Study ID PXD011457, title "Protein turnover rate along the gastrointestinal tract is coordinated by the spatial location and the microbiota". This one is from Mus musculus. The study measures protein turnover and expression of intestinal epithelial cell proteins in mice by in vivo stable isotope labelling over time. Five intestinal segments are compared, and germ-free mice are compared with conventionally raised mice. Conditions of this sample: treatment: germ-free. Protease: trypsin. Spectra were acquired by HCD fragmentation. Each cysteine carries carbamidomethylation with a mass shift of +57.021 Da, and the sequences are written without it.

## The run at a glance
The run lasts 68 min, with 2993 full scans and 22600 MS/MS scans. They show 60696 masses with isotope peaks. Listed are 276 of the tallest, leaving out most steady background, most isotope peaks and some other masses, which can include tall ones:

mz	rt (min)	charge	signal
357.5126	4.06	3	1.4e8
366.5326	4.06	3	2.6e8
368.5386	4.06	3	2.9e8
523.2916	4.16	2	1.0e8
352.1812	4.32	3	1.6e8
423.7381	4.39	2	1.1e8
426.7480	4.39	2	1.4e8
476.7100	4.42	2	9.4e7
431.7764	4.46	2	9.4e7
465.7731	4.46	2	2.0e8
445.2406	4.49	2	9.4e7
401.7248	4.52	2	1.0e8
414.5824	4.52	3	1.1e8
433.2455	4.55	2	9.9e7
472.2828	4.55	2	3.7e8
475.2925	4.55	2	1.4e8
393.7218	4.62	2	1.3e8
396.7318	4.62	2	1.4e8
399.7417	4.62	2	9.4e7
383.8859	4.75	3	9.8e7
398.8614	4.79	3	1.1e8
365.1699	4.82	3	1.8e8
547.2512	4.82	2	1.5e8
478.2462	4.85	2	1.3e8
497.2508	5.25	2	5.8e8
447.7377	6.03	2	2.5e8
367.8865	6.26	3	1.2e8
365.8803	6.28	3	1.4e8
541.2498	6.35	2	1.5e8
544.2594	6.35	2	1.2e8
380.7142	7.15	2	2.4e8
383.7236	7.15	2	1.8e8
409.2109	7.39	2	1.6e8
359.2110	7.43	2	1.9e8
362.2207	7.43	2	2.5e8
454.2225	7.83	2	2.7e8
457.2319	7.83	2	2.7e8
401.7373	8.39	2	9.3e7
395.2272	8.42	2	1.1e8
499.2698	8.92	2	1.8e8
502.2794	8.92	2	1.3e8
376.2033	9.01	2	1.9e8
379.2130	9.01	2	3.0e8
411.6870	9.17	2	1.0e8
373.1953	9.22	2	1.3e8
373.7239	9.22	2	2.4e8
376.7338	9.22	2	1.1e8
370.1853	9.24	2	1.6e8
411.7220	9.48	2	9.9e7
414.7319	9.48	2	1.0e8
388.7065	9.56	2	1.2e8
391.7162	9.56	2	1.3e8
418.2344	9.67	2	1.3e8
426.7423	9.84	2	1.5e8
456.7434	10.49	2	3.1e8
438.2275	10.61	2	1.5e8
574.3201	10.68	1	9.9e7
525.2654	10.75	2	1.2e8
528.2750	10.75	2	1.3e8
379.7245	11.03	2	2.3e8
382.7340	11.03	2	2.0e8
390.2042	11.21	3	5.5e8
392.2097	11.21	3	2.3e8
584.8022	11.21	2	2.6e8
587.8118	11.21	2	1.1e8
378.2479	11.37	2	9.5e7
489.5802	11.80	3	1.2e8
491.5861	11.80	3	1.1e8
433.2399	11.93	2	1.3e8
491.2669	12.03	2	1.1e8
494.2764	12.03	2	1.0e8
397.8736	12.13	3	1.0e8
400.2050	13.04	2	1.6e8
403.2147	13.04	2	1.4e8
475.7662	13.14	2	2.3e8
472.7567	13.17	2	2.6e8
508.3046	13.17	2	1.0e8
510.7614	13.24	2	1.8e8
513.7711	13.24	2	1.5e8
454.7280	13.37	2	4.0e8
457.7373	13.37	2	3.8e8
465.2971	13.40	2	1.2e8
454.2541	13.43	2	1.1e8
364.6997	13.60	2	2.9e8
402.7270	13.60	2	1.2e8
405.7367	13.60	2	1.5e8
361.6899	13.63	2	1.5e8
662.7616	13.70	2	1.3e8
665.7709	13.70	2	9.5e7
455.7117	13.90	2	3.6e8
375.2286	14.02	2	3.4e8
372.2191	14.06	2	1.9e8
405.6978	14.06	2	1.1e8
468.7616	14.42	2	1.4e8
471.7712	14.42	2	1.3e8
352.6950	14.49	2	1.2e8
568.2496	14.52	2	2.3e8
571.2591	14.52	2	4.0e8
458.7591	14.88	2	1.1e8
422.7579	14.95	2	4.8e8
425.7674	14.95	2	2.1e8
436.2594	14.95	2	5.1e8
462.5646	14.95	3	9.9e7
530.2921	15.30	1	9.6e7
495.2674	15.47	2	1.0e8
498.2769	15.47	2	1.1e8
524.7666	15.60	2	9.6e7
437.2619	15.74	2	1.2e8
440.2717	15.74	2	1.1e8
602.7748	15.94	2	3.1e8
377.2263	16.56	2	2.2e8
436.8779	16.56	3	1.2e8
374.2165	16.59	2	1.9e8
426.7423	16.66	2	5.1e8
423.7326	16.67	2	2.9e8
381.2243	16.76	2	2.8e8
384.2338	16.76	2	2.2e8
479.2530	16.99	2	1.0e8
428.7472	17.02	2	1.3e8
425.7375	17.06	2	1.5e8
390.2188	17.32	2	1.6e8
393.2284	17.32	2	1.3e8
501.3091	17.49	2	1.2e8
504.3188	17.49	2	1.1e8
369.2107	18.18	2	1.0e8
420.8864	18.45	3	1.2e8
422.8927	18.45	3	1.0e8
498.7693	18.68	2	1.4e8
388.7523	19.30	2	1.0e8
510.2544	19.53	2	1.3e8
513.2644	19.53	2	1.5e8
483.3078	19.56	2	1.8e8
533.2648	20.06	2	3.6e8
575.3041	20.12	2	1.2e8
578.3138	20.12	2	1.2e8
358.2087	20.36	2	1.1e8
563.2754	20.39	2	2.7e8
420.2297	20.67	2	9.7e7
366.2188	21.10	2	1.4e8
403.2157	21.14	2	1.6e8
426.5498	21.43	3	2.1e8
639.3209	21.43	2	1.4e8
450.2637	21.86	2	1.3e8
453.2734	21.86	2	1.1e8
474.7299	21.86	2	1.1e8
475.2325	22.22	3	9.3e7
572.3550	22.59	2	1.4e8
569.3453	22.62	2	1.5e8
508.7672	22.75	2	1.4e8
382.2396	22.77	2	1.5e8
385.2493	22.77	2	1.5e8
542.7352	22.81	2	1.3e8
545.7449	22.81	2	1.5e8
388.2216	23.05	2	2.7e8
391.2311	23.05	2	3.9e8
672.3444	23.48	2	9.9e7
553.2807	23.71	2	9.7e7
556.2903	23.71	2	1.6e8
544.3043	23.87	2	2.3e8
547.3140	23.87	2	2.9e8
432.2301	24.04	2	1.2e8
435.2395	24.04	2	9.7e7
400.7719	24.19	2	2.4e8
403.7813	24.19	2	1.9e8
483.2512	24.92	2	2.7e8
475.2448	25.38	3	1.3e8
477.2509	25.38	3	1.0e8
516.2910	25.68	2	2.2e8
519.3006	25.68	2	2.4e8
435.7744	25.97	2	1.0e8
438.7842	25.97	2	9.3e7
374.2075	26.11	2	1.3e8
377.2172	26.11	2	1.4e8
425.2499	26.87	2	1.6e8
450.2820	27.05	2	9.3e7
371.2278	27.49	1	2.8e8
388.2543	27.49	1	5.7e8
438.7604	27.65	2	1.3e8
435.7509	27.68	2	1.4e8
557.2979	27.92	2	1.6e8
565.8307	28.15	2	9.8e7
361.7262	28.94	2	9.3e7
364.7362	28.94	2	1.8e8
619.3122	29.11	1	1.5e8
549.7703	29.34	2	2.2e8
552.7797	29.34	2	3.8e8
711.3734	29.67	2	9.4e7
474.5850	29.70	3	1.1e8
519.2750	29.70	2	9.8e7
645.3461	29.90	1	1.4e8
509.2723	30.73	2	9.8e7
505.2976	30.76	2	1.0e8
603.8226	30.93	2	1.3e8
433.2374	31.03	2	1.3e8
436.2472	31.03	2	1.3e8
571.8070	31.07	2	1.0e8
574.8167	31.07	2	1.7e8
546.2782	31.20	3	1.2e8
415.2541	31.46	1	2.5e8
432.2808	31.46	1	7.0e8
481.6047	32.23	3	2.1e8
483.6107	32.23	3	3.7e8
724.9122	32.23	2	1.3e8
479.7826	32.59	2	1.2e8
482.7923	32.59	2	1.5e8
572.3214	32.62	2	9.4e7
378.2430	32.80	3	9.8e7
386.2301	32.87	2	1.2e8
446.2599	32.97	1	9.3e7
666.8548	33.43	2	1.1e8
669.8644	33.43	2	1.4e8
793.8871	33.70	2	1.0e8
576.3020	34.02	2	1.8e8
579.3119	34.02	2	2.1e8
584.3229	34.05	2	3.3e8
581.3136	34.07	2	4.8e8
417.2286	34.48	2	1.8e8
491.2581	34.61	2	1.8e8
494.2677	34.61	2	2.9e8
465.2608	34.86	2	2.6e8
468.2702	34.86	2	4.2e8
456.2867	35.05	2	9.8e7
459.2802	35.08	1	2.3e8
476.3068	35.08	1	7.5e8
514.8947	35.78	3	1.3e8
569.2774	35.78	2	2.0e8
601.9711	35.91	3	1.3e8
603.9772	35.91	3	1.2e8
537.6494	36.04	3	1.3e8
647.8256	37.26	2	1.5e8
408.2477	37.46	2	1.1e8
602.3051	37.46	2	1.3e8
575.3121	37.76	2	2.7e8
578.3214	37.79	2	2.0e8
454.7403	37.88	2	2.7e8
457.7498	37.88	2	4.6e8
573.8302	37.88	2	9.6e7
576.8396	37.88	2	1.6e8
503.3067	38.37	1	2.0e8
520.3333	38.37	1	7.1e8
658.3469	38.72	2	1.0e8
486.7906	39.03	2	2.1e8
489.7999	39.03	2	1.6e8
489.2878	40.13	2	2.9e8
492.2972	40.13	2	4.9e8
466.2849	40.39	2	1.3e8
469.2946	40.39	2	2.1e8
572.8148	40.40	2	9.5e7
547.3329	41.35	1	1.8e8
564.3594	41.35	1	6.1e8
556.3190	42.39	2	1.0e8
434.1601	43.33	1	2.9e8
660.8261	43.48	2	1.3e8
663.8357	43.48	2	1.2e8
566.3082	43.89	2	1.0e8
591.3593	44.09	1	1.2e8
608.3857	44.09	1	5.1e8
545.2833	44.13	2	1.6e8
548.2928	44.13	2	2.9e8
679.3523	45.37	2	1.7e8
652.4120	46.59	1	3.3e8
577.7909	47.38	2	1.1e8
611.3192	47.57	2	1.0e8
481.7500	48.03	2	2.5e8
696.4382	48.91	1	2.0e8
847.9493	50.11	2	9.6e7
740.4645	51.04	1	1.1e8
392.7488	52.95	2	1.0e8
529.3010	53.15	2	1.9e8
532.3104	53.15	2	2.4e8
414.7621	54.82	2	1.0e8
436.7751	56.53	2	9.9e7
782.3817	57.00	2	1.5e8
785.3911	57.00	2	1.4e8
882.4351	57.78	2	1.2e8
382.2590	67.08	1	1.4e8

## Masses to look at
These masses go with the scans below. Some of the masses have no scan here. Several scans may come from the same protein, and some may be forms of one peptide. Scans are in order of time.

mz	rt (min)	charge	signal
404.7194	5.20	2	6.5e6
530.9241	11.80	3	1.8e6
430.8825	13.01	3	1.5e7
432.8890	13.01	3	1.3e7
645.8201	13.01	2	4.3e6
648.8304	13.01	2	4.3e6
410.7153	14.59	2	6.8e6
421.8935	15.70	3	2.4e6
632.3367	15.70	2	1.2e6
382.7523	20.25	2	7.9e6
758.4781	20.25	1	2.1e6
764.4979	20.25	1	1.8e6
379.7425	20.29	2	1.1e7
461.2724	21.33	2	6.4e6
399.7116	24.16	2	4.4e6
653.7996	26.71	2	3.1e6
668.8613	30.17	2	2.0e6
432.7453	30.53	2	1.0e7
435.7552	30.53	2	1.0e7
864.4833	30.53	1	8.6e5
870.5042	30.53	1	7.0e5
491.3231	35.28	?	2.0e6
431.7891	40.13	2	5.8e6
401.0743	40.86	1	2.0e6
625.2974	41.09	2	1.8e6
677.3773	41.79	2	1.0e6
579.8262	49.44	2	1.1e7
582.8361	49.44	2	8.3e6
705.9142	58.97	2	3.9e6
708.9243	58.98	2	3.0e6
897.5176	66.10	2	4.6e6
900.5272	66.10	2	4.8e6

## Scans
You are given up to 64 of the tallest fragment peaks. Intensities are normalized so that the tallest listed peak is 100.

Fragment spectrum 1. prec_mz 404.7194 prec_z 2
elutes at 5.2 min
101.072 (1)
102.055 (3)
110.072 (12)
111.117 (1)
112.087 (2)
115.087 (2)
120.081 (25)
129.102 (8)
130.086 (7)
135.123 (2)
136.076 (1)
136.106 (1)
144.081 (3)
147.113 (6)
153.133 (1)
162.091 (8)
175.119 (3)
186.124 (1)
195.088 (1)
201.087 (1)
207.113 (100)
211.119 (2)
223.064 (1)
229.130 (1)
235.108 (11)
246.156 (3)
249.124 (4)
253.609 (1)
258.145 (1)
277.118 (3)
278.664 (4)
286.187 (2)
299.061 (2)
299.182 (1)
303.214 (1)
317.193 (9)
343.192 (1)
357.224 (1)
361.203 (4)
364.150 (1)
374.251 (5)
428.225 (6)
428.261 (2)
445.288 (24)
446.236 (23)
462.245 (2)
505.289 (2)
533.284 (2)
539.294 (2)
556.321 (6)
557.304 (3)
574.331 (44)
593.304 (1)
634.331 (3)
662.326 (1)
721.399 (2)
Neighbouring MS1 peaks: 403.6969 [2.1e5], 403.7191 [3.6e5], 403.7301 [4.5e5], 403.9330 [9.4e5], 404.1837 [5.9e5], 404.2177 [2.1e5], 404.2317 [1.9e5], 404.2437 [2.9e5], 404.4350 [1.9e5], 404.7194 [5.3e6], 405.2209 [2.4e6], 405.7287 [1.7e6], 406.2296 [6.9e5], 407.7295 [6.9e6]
What each peak is:
Imm-E	102.06
Imm-R-NH3	112.09
Imm-F	120.08
y1-H2O	129.10
y1-NH3	130.09
y1	147.11
int. EA	201.09
a2	207.11
b2	235.11
int. FE-CO	249.12
int. FE	277.12
y5-H2O++	278.66
y2-NH3	286.19
int. AAR	299.18
y2	303.21
y3-NH3	357.22
y6++	361.20
b3	364.15
y3	374.25
int. EAAR	428.23
y4-NH3	428.26
y4	445.29
y5-H2O	556.32
y5-NH3	557.30
y5	574.33
a6	634.33
b6	662.33
y6	721.40
Best match: SFEAARK (99%)

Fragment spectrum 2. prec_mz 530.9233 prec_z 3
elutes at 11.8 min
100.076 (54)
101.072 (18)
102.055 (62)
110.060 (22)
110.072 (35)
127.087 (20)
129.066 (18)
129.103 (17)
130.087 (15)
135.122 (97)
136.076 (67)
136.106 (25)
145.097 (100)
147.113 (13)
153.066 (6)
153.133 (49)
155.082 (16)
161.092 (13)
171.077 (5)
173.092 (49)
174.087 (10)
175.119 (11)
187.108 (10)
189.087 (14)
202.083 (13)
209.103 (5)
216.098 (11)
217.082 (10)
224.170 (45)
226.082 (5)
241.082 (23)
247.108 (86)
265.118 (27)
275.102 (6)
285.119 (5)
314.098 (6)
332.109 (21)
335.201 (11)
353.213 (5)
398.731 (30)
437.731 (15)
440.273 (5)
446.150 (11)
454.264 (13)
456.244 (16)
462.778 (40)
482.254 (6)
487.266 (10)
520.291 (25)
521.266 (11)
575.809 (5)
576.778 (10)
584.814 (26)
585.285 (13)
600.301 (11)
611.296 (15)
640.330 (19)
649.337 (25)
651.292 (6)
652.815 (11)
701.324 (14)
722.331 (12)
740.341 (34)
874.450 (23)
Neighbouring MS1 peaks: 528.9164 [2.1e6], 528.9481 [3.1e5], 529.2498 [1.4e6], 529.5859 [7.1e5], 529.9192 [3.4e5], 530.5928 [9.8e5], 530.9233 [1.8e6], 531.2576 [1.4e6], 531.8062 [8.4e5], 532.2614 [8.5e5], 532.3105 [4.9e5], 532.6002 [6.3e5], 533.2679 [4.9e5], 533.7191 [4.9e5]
What each peak is:
Imm-E	102.06
y1-H2O	135.12
y1-NH3	136.11
a2	145.10
y1	153.13
b2-H2O	155.08
b2	173.09
y2	224.17
int. SED-H2O	314.10
int. SED	332.11
y3-H2O	335.20
y3	353.21
y7++	437.73
int. NSED	446.15
y4	482.25
y8++	487.27
y10-H2O++	600.30
y5	611.30
y11++	652.82
y12-NH3++	701.32
y6-H2O	722.33
y6	740.34
y7	874.45
Best match: ATNSEDVK[Label:13C(6)]EEEEAK[Label:13C(6)] (99%)

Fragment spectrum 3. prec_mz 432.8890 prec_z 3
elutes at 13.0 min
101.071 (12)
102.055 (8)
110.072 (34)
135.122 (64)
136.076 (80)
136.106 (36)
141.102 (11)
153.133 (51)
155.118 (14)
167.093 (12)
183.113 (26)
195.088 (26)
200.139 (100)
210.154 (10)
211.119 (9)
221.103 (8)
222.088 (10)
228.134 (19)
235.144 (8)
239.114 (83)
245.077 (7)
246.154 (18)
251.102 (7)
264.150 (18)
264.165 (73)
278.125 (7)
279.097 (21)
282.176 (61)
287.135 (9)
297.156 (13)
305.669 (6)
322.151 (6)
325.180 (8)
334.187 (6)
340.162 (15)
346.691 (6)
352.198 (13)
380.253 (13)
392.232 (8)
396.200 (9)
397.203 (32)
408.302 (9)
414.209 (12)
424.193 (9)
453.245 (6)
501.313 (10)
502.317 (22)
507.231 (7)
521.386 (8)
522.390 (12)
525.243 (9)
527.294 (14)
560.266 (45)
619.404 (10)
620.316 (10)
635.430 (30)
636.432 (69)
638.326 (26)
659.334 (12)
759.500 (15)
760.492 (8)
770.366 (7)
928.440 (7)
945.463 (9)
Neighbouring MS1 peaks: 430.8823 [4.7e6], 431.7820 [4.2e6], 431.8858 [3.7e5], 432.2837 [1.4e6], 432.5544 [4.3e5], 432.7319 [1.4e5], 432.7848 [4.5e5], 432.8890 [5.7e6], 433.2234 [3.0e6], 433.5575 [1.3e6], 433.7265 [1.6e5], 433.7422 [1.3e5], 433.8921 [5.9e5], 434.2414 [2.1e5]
What each peak is:
Imm-Q	101.07
Imm-E	102.06
Imm-H	110.07
y1-H2O	135.12
Imm-Y	136.08
y1-NH3	136.11
y1	153.13
y2-H2O	264.17
y2	282.18
int. TGQ	287.14
int. THT-H2O	322.15
b3-H2O	334.19
int. THT	340.16
b3	352.20
y3	397.20
int. HTGQ	424.19
b4	453.25
y4	560.27
b6-H2O	620.32
b6	638.33
y5	659.33
y6-NH3	770.37
y8-NH3	928.44
y8	945.46
Best match: ITHTGQVYDEK[Label:13C(6)] (99%)

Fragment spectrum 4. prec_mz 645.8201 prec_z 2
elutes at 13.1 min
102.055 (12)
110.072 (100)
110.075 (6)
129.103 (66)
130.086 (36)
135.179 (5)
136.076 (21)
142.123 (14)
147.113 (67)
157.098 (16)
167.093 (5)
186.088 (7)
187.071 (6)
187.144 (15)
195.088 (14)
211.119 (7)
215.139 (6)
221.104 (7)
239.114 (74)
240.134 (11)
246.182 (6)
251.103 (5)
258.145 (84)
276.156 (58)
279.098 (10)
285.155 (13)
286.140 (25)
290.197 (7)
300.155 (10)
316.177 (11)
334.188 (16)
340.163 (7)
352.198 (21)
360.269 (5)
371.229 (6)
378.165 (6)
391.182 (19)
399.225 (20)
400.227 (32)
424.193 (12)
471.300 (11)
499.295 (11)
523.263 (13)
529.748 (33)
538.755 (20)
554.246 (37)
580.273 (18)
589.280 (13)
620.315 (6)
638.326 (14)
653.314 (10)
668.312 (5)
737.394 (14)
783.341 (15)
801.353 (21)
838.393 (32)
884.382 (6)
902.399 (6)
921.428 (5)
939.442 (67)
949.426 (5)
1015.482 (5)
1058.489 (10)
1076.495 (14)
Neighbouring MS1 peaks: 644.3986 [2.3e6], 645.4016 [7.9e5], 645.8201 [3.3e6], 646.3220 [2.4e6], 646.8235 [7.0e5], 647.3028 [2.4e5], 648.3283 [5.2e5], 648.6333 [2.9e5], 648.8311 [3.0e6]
Against scan 3, the neutral mass is about 6.02 Da lighter. Recurring here: that scan's b3 and b6. Moved by the same mass: that scan's y1 to 147.11, y2 to 276.16, y3 to 391.18, y4 to 554.25, y5 to 653.31.
What each peak is:
Imm-E	102.06
Imm-H	110.07
y1-H2O	129.10
y1-NH3	130.09
Imm-Y	136.08
y1	147.11
int. GQ	186.09
a2	187.14
int. TH-CO	211.12
b2	215.14
int. TH-H2O	221.10
int. TH	239.11
int. YD-CO	251.10
y2-H2O	258.15
y2	276.16
int. YD	279.10
int. GQV	285.16
b3-H2O	334.19
int. THT	340.16
b3	352.20
int. VYD	378.17
y3	391.18
int. HTGQ	424.19
y9-H2O++	529.75
y9++	538.76
y4	554.25
y10-H2O++	580.27
y10++	589.28
b6-H2O	620.32
b6	638.33
y5	653.31
b7	737.39
y7	838.39
y8-H2O	921.43
y8	939.44
b9	1015.48
y9-H2O	1058.49
y9	1076.50
Best match: ITHTGQVYDEK (99%)

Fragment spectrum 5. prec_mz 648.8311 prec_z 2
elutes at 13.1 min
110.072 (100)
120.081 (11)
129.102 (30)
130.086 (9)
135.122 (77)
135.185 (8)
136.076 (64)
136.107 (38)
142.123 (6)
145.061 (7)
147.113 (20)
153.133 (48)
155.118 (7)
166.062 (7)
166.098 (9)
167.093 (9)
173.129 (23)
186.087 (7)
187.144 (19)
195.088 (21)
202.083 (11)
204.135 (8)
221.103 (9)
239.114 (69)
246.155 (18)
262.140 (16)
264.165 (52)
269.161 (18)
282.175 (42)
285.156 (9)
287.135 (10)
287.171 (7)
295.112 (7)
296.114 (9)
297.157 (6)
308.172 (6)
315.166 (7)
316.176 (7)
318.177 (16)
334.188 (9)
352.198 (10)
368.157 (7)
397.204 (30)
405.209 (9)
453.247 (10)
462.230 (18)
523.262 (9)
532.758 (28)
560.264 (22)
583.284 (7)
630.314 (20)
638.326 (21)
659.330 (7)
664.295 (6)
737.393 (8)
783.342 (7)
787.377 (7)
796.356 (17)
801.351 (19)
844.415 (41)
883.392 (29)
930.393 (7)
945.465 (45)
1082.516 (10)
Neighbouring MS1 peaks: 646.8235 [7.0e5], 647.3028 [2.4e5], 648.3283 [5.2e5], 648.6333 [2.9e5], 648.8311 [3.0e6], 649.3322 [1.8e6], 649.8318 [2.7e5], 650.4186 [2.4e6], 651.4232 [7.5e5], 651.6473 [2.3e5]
The same neutral mass as scan 3, in a different charge state and at about the same time. Recurring here: scan 3's b4, b6, y1, y2, y3, y4, y5 and y8.
What each peak is:
Imm-H	110.07
y1-H2O	135.12
Imm-Y	136.08
y1-NH3	136.11
y1	153.13
int. GQ	186.09
a2	187.14
int. TH-H2O	221.10
int. TH	239.11
y2-H2O	264.17
y2	282.18
int. GQV	285.16
int. TGQ	287.14
b3-H2O	334.19
b3	352.20
y3	397.20
b4	453.25
y9-H2O++	532.76
y4	560.26
y10-H2O++	583.28
b6	638.33
y5	659.33
b7	737.39
y7	844.42
y8	945.47
y9	1082.52
Best match: ITHTGQVYDEK[Label:13C(6)] (99%)

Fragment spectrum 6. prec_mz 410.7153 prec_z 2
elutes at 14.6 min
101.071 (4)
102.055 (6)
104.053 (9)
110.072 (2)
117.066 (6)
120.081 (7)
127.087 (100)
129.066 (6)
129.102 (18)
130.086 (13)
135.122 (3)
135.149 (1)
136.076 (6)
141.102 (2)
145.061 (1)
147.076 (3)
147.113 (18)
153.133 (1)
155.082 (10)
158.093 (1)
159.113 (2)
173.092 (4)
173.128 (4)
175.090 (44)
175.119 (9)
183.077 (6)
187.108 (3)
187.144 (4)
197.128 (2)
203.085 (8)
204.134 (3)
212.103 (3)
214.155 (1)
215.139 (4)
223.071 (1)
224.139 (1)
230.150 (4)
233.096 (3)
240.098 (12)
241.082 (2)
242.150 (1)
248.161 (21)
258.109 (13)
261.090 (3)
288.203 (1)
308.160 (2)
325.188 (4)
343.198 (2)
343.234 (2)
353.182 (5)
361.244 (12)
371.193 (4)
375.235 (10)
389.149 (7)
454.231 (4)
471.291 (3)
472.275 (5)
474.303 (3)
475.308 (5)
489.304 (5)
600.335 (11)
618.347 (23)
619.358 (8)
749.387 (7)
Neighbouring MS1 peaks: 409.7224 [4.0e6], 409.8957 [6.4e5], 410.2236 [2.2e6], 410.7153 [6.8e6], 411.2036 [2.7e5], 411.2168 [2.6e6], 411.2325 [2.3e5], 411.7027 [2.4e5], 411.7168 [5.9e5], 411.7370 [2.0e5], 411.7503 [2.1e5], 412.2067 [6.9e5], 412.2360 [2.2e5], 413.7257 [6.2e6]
What each peak is:
Imm-Q	101.07
Imm-E	102.06
Imm-M	104.05
y1-H2O	129.10
y1-NH3	130.09
y1	147.11
a2	175.09
b2	203.09
y2-H2O	230.15
y2	248.16
int. QLT-H2O	325.19
int. QLT	343.20
y3-H2O	343.23
int. EQL-H2O	353.18
y3	361.24
int. EQL	371.19
int. MEQ	389.15
y4-H2O	471.29
y4-NH3	472.28
y4	489.30
y5-H2O	600.34
y5	618.35
y6	749.39
Best match: AMEQLTK (99%)

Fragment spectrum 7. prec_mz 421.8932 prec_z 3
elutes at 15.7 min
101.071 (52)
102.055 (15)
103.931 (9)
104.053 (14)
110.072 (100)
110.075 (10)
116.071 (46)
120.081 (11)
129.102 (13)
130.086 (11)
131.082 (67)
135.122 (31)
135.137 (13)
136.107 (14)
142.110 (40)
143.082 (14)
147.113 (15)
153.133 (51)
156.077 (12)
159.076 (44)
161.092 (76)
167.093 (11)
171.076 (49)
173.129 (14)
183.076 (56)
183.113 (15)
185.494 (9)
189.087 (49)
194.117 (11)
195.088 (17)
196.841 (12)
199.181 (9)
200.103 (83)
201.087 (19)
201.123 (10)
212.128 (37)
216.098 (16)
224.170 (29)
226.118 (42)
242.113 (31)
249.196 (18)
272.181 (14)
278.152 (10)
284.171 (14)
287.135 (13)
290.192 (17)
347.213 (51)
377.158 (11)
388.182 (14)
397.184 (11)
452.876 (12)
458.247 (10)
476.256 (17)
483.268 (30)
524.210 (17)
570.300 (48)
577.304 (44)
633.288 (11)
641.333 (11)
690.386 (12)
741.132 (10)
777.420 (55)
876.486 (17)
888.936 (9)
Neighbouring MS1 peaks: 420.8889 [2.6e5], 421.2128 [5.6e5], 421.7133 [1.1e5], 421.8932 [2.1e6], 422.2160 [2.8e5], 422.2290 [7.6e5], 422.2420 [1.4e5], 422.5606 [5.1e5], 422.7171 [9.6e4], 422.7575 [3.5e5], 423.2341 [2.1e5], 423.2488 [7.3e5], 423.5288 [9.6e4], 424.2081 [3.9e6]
What each peak is:
Imm-Q	101.07
Imm-E	102.06
Imm-H	110.07
y1-H2O	135.12
y1-NH3	136.11
y1	153.13
a2	161.09
b2-H2O	171.08
b2	189.09
b3-H2O	242.11
y2-H2O	272.18
int. SAQ	287.14
y2	290.19
y3	347.21
b4	388.18
y4-H2O	458.25
y4	476.26
y5	577.30
y6	690.39
y7	777.42
y8	876.49
Best match: TSAQVSLTEGHK[Label:13C(6)] (99%)

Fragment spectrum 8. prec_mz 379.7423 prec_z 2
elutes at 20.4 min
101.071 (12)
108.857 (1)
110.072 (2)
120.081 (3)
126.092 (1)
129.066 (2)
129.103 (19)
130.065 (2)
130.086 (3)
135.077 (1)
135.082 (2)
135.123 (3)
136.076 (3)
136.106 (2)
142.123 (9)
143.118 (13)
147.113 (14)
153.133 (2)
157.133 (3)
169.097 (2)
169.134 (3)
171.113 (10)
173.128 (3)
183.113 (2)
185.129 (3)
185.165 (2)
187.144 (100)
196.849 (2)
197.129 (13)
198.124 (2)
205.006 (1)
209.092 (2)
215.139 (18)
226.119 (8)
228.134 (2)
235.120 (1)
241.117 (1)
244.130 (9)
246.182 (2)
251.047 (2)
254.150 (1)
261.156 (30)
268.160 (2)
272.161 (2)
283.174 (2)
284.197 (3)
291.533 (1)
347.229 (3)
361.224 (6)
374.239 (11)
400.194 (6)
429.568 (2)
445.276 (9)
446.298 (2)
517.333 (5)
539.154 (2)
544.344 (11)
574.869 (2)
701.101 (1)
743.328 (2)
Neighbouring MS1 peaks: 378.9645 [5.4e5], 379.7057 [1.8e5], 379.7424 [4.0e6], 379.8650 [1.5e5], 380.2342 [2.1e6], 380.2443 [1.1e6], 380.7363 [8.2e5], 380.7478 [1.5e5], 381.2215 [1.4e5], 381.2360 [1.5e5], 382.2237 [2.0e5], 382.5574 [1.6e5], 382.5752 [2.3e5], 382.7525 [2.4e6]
What each peak is:
y1-H2O	129.10
y1-NH3	130.09
int. VA-CO	143.12
y1	147.11
int. AI-CO	157.13
int. VA	171.11
int. AI	185.13
a2	187.14
b2-H2O	197.13
b2	215.14
int. IN	228.13
y2-NH3	244.13
y2	261.16
int. IVA	284.20
y3	374.24
y4	445.28
y5	544.34
Best match: TIVAINK (95%)

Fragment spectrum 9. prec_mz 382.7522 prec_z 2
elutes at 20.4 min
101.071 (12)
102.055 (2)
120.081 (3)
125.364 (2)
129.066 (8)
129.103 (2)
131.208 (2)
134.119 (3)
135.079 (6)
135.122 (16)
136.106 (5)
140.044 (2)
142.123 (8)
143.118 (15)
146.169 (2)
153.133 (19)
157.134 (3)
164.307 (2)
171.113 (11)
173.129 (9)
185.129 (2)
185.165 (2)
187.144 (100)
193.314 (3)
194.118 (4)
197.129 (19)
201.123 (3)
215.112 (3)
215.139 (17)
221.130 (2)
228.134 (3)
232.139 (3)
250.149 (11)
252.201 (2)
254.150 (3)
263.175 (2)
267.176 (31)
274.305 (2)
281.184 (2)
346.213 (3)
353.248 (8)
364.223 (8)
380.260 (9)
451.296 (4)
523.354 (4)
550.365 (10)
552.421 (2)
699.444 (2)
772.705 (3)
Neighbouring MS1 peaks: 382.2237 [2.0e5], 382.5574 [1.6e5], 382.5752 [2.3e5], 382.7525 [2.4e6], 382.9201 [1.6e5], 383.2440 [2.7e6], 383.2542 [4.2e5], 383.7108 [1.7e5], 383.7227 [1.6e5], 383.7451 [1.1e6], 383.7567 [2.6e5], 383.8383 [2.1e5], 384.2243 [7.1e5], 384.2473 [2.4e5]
Against scan 8, the neutral mass is about 6.02 Da heavier. Shared peaks include scan 8's b2. Moved by the same mass: that scan's y1 to 153.13, y2 to 267.18, y3 to 380.26, y4 to 451.30, y5 to 550.37.
What each peak is:
y1-H2O	135.12
y1-NH3	136.11
int. VA-CO	143.12
y1	153.13
int. AI-CO	157.13
int. VA	171.11
int. AI	185.13
a2	187.14
b2-H2O	197.13
b2	215.14
int. IN	228.13
y2-NH3	250.15
y2	267.18
y3	380.26
y4	451.30
y5	550.37
Best match: TIVAINK[Label:13C(6)] (99%)

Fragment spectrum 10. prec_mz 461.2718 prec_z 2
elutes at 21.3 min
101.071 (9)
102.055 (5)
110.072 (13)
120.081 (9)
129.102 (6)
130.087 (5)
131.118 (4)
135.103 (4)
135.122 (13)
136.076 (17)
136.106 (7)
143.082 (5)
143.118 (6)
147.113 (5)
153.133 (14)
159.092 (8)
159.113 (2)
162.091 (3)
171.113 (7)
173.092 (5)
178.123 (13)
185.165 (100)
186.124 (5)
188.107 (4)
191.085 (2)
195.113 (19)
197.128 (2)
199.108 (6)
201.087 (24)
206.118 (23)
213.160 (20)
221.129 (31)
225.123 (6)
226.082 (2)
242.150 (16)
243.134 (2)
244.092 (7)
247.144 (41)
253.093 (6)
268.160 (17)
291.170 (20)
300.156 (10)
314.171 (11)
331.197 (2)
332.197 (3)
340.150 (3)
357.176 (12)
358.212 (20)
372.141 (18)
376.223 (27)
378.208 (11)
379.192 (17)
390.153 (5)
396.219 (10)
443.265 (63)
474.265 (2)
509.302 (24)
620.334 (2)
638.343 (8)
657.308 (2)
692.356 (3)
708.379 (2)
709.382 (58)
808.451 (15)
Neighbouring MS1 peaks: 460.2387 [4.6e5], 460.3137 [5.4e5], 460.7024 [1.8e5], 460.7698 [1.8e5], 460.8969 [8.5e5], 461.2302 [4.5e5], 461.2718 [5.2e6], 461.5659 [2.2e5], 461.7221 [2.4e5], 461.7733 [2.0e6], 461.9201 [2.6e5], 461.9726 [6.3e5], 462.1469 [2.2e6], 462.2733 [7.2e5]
What each peak is:
Imm-Q	101.07
Imm-E	102.06
y1-H2O	135.12
y1-NH3	136.11
y1	153.13
a2	185.17
b2	213.16
y2	268.16
int. VAE	300.16
int. AEL	314.17
int. LQD	357.18
y3-H2O	378.21
y3-NH3	379.19
y3	396.22
y4	509.30
y5-H2O	620.33
y5	638.34
y6-NH3	692.36
y6	709.38
y7	808.45
Best match: IVAELQDK[Label:13C(6)] (99%)

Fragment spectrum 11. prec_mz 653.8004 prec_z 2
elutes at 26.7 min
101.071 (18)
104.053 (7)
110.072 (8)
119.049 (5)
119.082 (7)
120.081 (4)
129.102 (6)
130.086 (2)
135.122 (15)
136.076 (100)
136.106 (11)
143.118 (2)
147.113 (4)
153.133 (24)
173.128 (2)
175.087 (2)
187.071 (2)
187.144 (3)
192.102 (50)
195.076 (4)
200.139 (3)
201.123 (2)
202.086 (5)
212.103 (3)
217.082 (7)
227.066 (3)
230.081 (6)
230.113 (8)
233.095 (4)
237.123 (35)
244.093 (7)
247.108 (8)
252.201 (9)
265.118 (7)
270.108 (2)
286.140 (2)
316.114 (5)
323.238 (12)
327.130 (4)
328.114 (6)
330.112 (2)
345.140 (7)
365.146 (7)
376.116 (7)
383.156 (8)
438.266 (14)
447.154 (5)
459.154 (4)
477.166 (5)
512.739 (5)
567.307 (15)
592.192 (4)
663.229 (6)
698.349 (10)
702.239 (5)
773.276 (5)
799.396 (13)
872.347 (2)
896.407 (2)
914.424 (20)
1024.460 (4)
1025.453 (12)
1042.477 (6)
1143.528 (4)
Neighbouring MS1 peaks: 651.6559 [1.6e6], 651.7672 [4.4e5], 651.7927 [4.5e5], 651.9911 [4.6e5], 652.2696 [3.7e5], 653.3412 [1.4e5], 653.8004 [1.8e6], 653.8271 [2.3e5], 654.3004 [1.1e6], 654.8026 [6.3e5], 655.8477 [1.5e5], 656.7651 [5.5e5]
What each peak is:
Imm-Q	101.07
Imm-M	104.05
y1-H2O	135.12
Imm-Y	136.08
y1-NH3	136.11
y1	153.13
int. DA	187.07
int. TQ-H2O	212.10
int. DT	217.08
int. TQ	230.11
int. TM	233.10
a2	237.12
int. QD	244.09
b2-H2O	247.11
y2	252.20
b2	265.12
int. DAV	286.14
int. EDA	316.11
y3	323.24
int. TQD-H2O	327.13
int. TQD	345.14
int. MED	376.12
y4	438.27
int. MEDA	447.15
int. DTME	477.17
y9-H2O++	512.74
y5	567.31
y6	698.35
y7	799.40
y8-H2O	896.41
y8	914.42
y9-NH3	1025.45
y9	1042.48
y10	1143.53
Best match: YTQDTMEDAVK[Label:13C(6)] (99%)

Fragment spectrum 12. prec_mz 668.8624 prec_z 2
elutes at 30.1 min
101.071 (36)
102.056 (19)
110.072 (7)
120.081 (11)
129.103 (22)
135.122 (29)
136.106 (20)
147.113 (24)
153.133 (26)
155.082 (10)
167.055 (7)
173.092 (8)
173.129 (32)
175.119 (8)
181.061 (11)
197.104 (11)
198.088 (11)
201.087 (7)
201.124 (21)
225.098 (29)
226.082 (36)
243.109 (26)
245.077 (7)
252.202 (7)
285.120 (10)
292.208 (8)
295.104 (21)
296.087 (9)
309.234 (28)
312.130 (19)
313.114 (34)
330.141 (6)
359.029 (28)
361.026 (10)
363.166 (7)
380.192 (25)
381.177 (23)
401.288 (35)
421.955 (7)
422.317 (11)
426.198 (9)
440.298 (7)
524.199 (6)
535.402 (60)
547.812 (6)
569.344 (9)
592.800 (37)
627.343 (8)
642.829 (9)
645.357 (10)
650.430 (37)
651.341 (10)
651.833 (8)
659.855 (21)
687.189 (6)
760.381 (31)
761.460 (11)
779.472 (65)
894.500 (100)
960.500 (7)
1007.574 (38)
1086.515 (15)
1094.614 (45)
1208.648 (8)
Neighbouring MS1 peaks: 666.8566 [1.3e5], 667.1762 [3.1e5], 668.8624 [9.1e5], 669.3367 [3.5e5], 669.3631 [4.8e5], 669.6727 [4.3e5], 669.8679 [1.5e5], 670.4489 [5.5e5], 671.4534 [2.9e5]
What each peak is: -
Best match: no confident match

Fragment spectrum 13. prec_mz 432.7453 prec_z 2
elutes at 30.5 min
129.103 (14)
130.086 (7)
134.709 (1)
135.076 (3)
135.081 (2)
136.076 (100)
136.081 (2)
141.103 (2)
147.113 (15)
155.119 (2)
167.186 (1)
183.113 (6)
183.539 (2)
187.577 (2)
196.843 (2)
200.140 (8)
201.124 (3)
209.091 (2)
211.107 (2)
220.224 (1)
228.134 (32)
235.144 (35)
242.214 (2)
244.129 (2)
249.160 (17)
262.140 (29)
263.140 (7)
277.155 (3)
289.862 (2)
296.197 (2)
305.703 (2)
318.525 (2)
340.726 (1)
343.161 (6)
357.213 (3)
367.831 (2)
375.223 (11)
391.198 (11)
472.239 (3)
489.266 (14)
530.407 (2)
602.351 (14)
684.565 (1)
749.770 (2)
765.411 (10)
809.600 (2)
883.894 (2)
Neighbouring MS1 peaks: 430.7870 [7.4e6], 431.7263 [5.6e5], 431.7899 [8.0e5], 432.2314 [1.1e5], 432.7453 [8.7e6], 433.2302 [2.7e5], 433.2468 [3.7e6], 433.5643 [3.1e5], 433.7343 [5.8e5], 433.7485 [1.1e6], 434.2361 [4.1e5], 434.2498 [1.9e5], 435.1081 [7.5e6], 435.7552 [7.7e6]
What each peak is:
y1-H2O	129.10
y1-NH3	130.09
Imm-Y	136.08
y1	147.11
int. IN-CO	200.14
int. IN	228.13
a2	235.14
y2-H2O	244.13
int. YI-CO	249.16
y2	262.14
b2	263.14
int. YI	277.16
int. NLD	343.16
y3-H2O	357.21
y3	375.22
int. YIN	391.20
y4-NH3	472.24
y4	489.27
y5	602.35
y6	765.41
Best match: VYINLDK (99%)

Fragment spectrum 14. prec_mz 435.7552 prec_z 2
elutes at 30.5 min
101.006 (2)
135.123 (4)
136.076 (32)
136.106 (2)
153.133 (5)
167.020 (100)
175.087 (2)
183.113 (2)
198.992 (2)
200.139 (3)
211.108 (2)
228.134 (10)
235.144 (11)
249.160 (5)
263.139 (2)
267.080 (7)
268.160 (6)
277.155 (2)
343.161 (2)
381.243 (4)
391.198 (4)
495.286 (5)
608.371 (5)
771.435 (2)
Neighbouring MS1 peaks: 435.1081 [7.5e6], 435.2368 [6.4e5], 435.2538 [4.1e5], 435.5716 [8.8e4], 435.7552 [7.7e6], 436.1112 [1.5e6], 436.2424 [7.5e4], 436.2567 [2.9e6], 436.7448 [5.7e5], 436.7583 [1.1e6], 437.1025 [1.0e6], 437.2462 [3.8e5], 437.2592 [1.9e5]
Against scan 13, this peptide measures about 6.02 Da heavier. The peaks in common include that scan's b2. Shifted by that mass: scan 13's y1 to 153.13, y2 to 268.16, y3 to 381.24, y4 to 495.29, y5 to 608.37.
What each peak is:
y1-H2O	135.12
Imm-Y	136.08
y1-NH3	136.11
y1	153.13
a2	235.14
b2	263.14
y2	268.16
int. NLD	343.16
y3	381.24
int. YIN	391.20
y4	495.29
y5	608.37
y6	771.44
Best match: VYINLDK[Label:13C(6)] (99%)

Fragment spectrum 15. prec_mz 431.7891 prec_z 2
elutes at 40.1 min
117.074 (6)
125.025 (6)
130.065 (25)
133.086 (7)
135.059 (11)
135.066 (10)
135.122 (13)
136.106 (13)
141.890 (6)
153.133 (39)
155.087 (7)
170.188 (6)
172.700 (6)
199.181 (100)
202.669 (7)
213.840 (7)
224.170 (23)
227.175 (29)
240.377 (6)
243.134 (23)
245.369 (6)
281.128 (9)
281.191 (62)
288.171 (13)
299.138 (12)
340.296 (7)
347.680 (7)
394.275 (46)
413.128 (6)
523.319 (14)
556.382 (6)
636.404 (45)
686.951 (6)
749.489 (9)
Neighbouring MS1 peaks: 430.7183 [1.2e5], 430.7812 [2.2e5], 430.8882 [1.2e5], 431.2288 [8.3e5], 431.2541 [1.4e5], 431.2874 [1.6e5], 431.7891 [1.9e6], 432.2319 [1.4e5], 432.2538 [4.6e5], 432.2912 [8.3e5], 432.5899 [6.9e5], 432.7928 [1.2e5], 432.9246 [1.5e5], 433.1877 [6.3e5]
What each peak is:
y1-H2O	135.12
y1-NH3	136.11
y1	153.13
a2	199.18
y2	224.17
b2	227.18
int. LE	243.13
y3	281.19
y4	394.28
y5	523.32
y6	636.40
y7	749.49
Best match: ILLEIGAK[Label:13C(6)] (99%)

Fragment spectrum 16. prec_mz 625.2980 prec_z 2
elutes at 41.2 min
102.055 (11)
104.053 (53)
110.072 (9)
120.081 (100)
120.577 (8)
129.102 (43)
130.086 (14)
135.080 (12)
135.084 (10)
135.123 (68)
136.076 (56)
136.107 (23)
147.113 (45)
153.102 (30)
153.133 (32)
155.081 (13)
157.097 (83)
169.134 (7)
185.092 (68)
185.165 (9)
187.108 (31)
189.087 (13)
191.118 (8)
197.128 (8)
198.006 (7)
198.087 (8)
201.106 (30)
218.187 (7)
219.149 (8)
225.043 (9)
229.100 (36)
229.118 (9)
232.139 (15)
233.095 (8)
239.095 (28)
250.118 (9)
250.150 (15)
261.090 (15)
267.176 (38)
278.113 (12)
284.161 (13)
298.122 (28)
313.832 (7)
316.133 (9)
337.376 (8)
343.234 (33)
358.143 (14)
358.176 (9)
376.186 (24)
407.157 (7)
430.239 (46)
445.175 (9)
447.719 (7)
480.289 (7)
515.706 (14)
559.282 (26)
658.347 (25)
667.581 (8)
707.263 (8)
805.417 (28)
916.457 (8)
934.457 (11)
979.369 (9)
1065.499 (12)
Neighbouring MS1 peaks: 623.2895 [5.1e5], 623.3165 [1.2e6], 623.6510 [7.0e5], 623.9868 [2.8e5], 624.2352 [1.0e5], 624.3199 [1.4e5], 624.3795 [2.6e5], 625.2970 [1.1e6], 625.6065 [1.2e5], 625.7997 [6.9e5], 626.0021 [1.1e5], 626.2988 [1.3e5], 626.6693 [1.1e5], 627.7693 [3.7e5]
What each peak is:
Imm-E	102.06
Imm-M	104.05
Imm-F	120.08
y1-H2O	135.12
Imm-Y	136.08
y1-NH3	136.11
y1	153.13
a2	157.10
b2	185.09
int. PM-CO	201.11
int. PM	229.10
int. VE	229.12
int. ME-CO	233.10
int. YN-CO	250.12
y2-NH3	250.15
int. ME	261.09
y2	267.18
int. YN	278.11
b3-H2O	298.12
b3	316.13
int. PME	358.14
int. EFV-H2O	358.18
int. EFV	376.19
int. EYN	407.16
y3	430.24
b4	445.18
y4	559.28
y5	658.35
y6	805.42
y7-H2O	916.46
y7	934.46
y8	1065.50
Best match: SPMEFVEYNK[Label:13C(6)] (99%)

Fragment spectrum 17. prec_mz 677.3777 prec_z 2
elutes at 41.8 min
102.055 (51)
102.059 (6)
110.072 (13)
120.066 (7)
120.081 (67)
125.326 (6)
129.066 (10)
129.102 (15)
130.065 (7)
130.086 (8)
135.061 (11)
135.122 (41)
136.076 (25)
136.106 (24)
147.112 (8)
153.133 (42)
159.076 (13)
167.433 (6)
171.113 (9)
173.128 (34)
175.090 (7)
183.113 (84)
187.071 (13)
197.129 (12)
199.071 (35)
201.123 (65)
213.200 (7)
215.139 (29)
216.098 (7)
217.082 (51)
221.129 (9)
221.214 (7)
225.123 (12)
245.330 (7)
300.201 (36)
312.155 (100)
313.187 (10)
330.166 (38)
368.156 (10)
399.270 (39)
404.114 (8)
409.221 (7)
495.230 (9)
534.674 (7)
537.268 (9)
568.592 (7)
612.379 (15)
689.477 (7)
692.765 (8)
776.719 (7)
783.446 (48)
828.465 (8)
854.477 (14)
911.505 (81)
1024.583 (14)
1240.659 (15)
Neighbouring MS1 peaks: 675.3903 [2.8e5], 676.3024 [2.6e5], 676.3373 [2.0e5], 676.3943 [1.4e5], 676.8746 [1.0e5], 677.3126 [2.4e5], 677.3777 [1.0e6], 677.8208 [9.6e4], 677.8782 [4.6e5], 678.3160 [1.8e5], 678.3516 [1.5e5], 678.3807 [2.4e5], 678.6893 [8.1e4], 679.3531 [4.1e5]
What each peak is:
Imm-E	102.06
Imm-F	120.08
int. GA	129.07
y1-H2O	135.12
y1-NH3	136.11
y1	153.13
int. LG	171.11
a2	173.13
b2-H2O	183.11
int. SE-H2O	199.07
b2	201.12
int. SE	217.08
y2	300.20
b3-H2O	312.16
int. GGVV	313.19
b3	330.17
y3	399.27
y6	612.38
y8	783.45
y9	854.48
y10	911.51
y11	1024.58
y13	1240.66
Best match: ISELGAGNGGVVFK[Label:13C(6)] (99%)

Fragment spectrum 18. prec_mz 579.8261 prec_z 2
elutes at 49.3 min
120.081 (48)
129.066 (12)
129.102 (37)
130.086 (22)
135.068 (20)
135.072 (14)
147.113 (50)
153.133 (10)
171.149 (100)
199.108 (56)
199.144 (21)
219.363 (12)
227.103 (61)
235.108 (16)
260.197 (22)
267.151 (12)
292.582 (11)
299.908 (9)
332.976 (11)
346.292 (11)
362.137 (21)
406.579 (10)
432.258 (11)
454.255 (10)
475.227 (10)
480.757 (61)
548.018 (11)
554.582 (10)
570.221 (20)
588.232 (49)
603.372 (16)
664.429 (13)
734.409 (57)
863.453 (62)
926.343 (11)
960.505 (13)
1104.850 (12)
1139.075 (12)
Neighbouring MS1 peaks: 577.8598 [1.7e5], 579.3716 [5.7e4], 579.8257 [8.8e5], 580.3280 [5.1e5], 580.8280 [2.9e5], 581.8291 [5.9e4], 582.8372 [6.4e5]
What each peak is:
y1-H2O	129.10
y1-NH3	130.09
y1	147.11
a2	171.15
int. PE-CO	199.11
b2	199.14
int. PE	227.10
y2	260.20
int. EMT	362.14
y8++	480.76
int. PEMTE	588.23
y5	603.37
y6	734.41
y7	863.45
y8	960.51
Best match: VVPEMTEILK (99%)

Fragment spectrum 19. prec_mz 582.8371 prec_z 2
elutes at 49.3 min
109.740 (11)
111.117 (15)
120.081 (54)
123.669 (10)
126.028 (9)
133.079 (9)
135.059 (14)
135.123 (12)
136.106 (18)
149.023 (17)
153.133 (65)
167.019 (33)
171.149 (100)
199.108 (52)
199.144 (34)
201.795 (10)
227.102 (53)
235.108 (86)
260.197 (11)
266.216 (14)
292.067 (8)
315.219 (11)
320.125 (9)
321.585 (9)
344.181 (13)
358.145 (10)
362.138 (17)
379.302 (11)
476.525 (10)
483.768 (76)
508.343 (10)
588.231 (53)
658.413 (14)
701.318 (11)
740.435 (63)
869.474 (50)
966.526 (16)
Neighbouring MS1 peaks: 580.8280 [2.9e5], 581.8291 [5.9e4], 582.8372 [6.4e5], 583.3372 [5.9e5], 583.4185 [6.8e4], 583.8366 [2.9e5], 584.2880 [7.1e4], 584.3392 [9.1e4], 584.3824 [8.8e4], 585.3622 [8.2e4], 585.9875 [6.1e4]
Relative to scan 18, the neutral mass is about 6.02 Da heavier. Recurring here: scan 18's b2. Moved by the same mass: that scan's y1 to 153.13, y2 to 266.22, y6 to 740.44, y7 to 869.47, y8 to 966.53.
What each peak is:
y1-H2O	135.12
y1-NH3	136.11
y1	153.13
a2	171.15
int. PE-CO	199.11
b2	199.14
int. PE	227.10
y2	266.22
int. TEI	344.18
int. PEM	358.15
int. EMT	362.14
y3	379.30
y8++	483.77
y4	508.34
int. PEMTE	588.23
int. PEMTEI	701.32
y6	740.44
y7	869.47
y8	966.53
Best match: VVPEMTEILK[Label:13C(6)] (99%)

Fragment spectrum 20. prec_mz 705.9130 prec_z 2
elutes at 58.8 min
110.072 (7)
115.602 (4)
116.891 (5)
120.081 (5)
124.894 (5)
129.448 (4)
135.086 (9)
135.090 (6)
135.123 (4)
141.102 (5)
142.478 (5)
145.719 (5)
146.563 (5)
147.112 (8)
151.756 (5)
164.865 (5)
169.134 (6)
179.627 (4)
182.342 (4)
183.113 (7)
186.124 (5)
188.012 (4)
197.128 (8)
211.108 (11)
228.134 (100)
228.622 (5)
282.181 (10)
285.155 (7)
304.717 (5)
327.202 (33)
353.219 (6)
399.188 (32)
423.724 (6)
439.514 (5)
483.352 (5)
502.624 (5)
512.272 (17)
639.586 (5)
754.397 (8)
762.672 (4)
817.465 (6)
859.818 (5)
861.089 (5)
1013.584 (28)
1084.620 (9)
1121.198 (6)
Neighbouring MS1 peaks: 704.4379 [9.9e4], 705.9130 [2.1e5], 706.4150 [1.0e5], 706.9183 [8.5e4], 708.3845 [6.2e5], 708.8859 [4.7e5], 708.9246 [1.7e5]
What each peak is:
y1	147.11
int. PV-CO	169.13
int. PV	197.13
b2-NH3	211.11
b2	228.13
int. NVA	285.16
b3	327.20
int. PVSD	399.19
int. PVSDI	512.27
y7	817.47
y9	1013.58
y10	1084.62
Best match: LNVAPVSDIIEIK (90%)

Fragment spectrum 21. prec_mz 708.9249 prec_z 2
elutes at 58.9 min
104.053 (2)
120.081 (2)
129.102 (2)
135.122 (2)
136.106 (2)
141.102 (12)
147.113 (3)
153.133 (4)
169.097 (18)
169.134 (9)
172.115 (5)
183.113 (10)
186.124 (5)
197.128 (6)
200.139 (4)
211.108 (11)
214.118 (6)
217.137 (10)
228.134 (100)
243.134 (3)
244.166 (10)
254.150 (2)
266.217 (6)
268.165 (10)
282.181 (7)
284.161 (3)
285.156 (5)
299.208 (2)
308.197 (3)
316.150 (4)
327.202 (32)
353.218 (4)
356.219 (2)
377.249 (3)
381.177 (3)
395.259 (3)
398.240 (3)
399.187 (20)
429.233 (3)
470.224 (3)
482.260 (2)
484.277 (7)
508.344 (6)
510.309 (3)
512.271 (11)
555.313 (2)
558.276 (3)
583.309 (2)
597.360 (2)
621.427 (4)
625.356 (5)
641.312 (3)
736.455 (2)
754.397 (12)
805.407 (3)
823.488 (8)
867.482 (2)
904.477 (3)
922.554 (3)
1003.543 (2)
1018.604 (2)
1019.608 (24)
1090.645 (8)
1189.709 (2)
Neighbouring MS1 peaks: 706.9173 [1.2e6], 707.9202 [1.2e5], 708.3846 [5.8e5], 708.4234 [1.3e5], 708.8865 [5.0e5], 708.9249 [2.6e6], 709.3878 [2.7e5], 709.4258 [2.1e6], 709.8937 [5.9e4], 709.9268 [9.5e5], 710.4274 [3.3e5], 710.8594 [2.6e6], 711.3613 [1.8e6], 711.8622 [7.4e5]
Relative to scan 20, the neutral mass is about 6.02 Da heavier. The peaks in common include that scan's b2 and b3. Moved by the same mass: that scan's y1 to 153.13, y7 to 823.49, y9 to 1019.61, y10 to 1090.65.
What each peak is:
y1-H2O	135.12
y1-NH3	136.11
int. AP-CO	141.10
y1	153.13
int. AP	169.10
int. PV-CO	169.13
int. NV-CO	186.12
int. PV	197.13
a2	200.14
b2-NH3	211.11
int. NV	214.12
b2	228.13
int. IE	243.13
y2	266.22
int. VAP	268.17
int. PVS	284.16
int. NVA	285.16
a3	299.21
int. SDI	316.15
b3	327.20
int. IIE	356.22
y3-H2O	377.25
y3	395.26
b4	398.24
int. PVSD	399.19
int. SDII	429.23
y4	508.34
y9++	510.31
int. PVSDI	512.27
y5	621.43
int. PVSDII	625.36
y6	736.46
y7	823.49
y8	922.55
y9	1019.61
y10	1090.65
y11	1189.71
Best match: LNVAPVSDIIEIK[Label:13C(6)] (99%)

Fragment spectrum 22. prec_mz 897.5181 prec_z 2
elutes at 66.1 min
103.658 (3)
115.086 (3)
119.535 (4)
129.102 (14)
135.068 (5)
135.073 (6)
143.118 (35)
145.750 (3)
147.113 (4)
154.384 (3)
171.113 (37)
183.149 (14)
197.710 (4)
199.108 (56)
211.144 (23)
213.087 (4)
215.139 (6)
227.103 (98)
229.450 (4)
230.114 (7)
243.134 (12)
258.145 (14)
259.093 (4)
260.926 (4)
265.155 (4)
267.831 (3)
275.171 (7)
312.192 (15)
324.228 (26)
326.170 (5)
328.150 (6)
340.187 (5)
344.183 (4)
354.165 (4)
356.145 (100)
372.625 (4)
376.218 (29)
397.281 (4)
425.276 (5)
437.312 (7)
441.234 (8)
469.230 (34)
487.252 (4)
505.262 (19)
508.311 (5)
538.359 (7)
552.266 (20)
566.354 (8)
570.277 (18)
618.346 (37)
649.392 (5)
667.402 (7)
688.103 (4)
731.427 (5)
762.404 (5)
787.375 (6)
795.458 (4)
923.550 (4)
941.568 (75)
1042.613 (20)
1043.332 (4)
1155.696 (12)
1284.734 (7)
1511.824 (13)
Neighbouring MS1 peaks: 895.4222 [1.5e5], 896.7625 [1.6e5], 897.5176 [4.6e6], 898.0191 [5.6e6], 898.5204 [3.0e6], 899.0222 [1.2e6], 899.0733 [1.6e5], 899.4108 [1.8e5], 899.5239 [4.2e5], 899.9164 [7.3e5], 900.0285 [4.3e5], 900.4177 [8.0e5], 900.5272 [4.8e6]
What each peak is:
y1-H2O	129.10
a2	143.12
y1	147.11
b2	171.11
y2-NH3	258.15
y2	275.17
int. LTP	312.19
int. LLP	324.23
int. ELT-H2O	326.17
int. LPE	340.19
int. ELT	344.18
int. PEE	356.15
y3	376.22
int. LTPL	425.28
int. PLIL	437.31
int. ELTP	441.23
int. LPEE	469.23
y4-H2O	487.25
y4	505.26
int. PLILE	566.35
int. PEELT	570.28
y5	618.35
int. PLILET	667.40
y6	731.43
y8-H2O	923.55
y8	941.57
y9	1042.61
y10	1155.70
y11	1284.73
Best match: GLLPEELTPLILETQK (99%)

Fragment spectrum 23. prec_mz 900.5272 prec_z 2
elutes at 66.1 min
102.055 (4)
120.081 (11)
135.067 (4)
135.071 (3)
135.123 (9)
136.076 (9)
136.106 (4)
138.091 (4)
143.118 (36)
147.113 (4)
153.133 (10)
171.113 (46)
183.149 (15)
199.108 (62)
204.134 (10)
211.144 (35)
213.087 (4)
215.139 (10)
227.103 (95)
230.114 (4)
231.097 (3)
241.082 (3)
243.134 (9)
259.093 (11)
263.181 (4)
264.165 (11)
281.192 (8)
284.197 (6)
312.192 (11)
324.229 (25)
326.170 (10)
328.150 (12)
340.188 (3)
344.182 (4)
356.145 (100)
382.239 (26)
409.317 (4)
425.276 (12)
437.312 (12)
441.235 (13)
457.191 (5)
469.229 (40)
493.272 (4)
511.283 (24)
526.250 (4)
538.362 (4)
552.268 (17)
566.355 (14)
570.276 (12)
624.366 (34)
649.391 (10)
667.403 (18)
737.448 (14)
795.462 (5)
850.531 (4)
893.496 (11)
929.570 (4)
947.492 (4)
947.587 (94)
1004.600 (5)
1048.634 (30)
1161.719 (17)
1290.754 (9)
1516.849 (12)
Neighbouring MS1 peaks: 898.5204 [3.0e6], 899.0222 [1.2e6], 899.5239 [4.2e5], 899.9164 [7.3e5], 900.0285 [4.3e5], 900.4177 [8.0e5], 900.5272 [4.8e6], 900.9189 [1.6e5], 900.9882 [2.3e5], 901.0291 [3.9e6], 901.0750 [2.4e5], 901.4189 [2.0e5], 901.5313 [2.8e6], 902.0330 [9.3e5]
Relative to scan 22, this peptide measures about 6.02 Da heavier. Recurring here: scan 22's b2. Shifted by that mass: scan 22's y1 to 153.13, y2 to 281.19, y3 to 382.24, y4 to 511.28, y5 to 624.37.
What each peak is:
Imm-E	102.06
y1-H2O	135.12
y1-NH3	136.11
a2	143.12
y1	153.13
b2	171.11
y2-H2O	263.18
y2-NH3	264.17
y2	281.19
b3	284.20
int. LTP	312.19
int. LLP	324.23
int. ELT-H2O	326.17
int. LPE	340.19
int. ELT	344.18
int. PEE	356.15
y3	382.24
int. LTPL	425.28
int. PLIL	437.31
int. ELTP	441.24
int. LPEE	469.23
y4-H2O	493.27
y4	511.28
int. PLILE	566.36
int. PEELT	570.28
y5	624.37
int. PLILET	667.40
y6	737.45
y7	850.53
y8-H2O	929.57
y8	947.59
y9	1048.63
y10	1161.72
y11	1290.75
y13	1516.85
Best match: GLLPEELTPLILETQK[Label:13C(6)] (99%)

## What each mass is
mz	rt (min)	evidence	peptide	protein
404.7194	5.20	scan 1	SFEAARK	Plcb3
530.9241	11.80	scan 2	ATNSEDVK[Label:13C(6)]EEEEAK[Label:13C(6)]	Plcb3
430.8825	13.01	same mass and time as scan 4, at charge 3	ITHTGQVYDEK	Ndufs6
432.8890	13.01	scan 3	ITHTGQVYDEK[Label:13C(6)]	Ndufs6
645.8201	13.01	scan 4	ITHTGQVYDEK	Ndufs6
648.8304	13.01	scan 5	ITHTGQVYDEK[Label:13C(6)]	Ndufs6
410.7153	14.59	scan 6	AMEQLTK	Plcb3
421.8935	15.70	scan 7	TSAQVSLTEGHK[Label:13C(6)]	Vwa5a
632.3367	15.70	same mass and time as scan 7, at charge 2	TSAQVSLTEGHK[Label:13C(6)]	Vwa5a
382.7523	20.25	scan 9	TIVAINK[Label:13C(6)]	Etfa
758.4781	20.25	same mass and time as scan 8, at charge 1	TIVAINK	Etfa
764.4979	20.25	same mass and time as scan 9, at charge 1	TIVAINK[Label:13C(6)]	Etfa
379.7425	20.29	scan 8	TIVAINK	Etfa
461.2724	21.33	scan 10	IVAELQDK[Label:13C(6)]	Vwa5a
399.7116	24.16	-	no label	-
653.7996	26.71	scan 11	YTQDTMEDAVK[Label:13C(6)]	Vwa5a
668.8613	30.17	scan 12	no label	-
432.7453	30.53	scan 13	VYINLDK	Ndufs6
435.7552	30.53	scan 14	VYINLDK[Label:13C(6)]	Ndufs6
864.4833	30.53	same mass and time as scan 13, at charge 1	VYINLDK	Ndufs6
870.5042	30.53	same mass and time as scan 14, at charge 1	VYINLDK[Label:13C(6)]	Ndufs6
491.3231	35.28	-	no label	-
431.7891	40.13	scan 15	ILLEIGAK[Label:13C(6)]	Plcb3
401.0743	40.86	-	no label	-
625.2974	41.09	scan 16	SPMEFVEYNK[Label:13C(6)]	Plcb3
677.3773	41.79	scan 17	ISELGAGNGGVVFK[Label:13C(6)]	Map2k1
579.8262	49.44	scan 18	VVPEMTEILK	Etfa
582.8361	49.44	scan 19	VVPEMTEILK[Label:13C(6)]	Etfa
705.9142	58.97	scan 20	LNVAPVSDIIEIK	Etfa
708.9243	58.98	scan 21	LNVAPVSDIIEIK[Label:13C(6)]	Etfa
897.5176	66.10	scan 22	GLLPEELTPLILETQK	Etfa
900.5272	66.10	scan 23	GLLPEELTPLILETQK[Label:13C(6)]	Etfa

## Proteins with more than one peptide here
- Scans 1, 2, 6, 15 and 16: 5 peptides of 1-phosphatidylinositol 4,5-bisphosphate phosphodiesterase beta-3 (Plcb3, P51432). These scans cover residues 229-236, 605-611, 626-642 and 1016-1029 of its 1234 residues.
- Scans 3, 4, 5, 13 and 14: 2 peptides of NADH dehydrogenase [ubiquinone] iron-sulfur protein 6, mitochondrial (Ndufs6, P52503). These scans cover residues 31-41 and 91-97 of its 116 residues.
- Scans 7, 10 and 11: 3 peptides of von Willebrand factor A domain-containing protein 5A (Vwa5a, Q99KC8). These scans cover residues 73-80, 212-223 and 345-355 of its 793 residues.
- Scans 8, 9, 18, 19, 20, 21, 22 and 23: 4 peptides of Electron transfer flavoprotein subunit alpha, mitochondrial (Etfa, Q99LC5). These scans cover residues 86-101, 127-139, 295-301 and 322-331 of its 333 residues.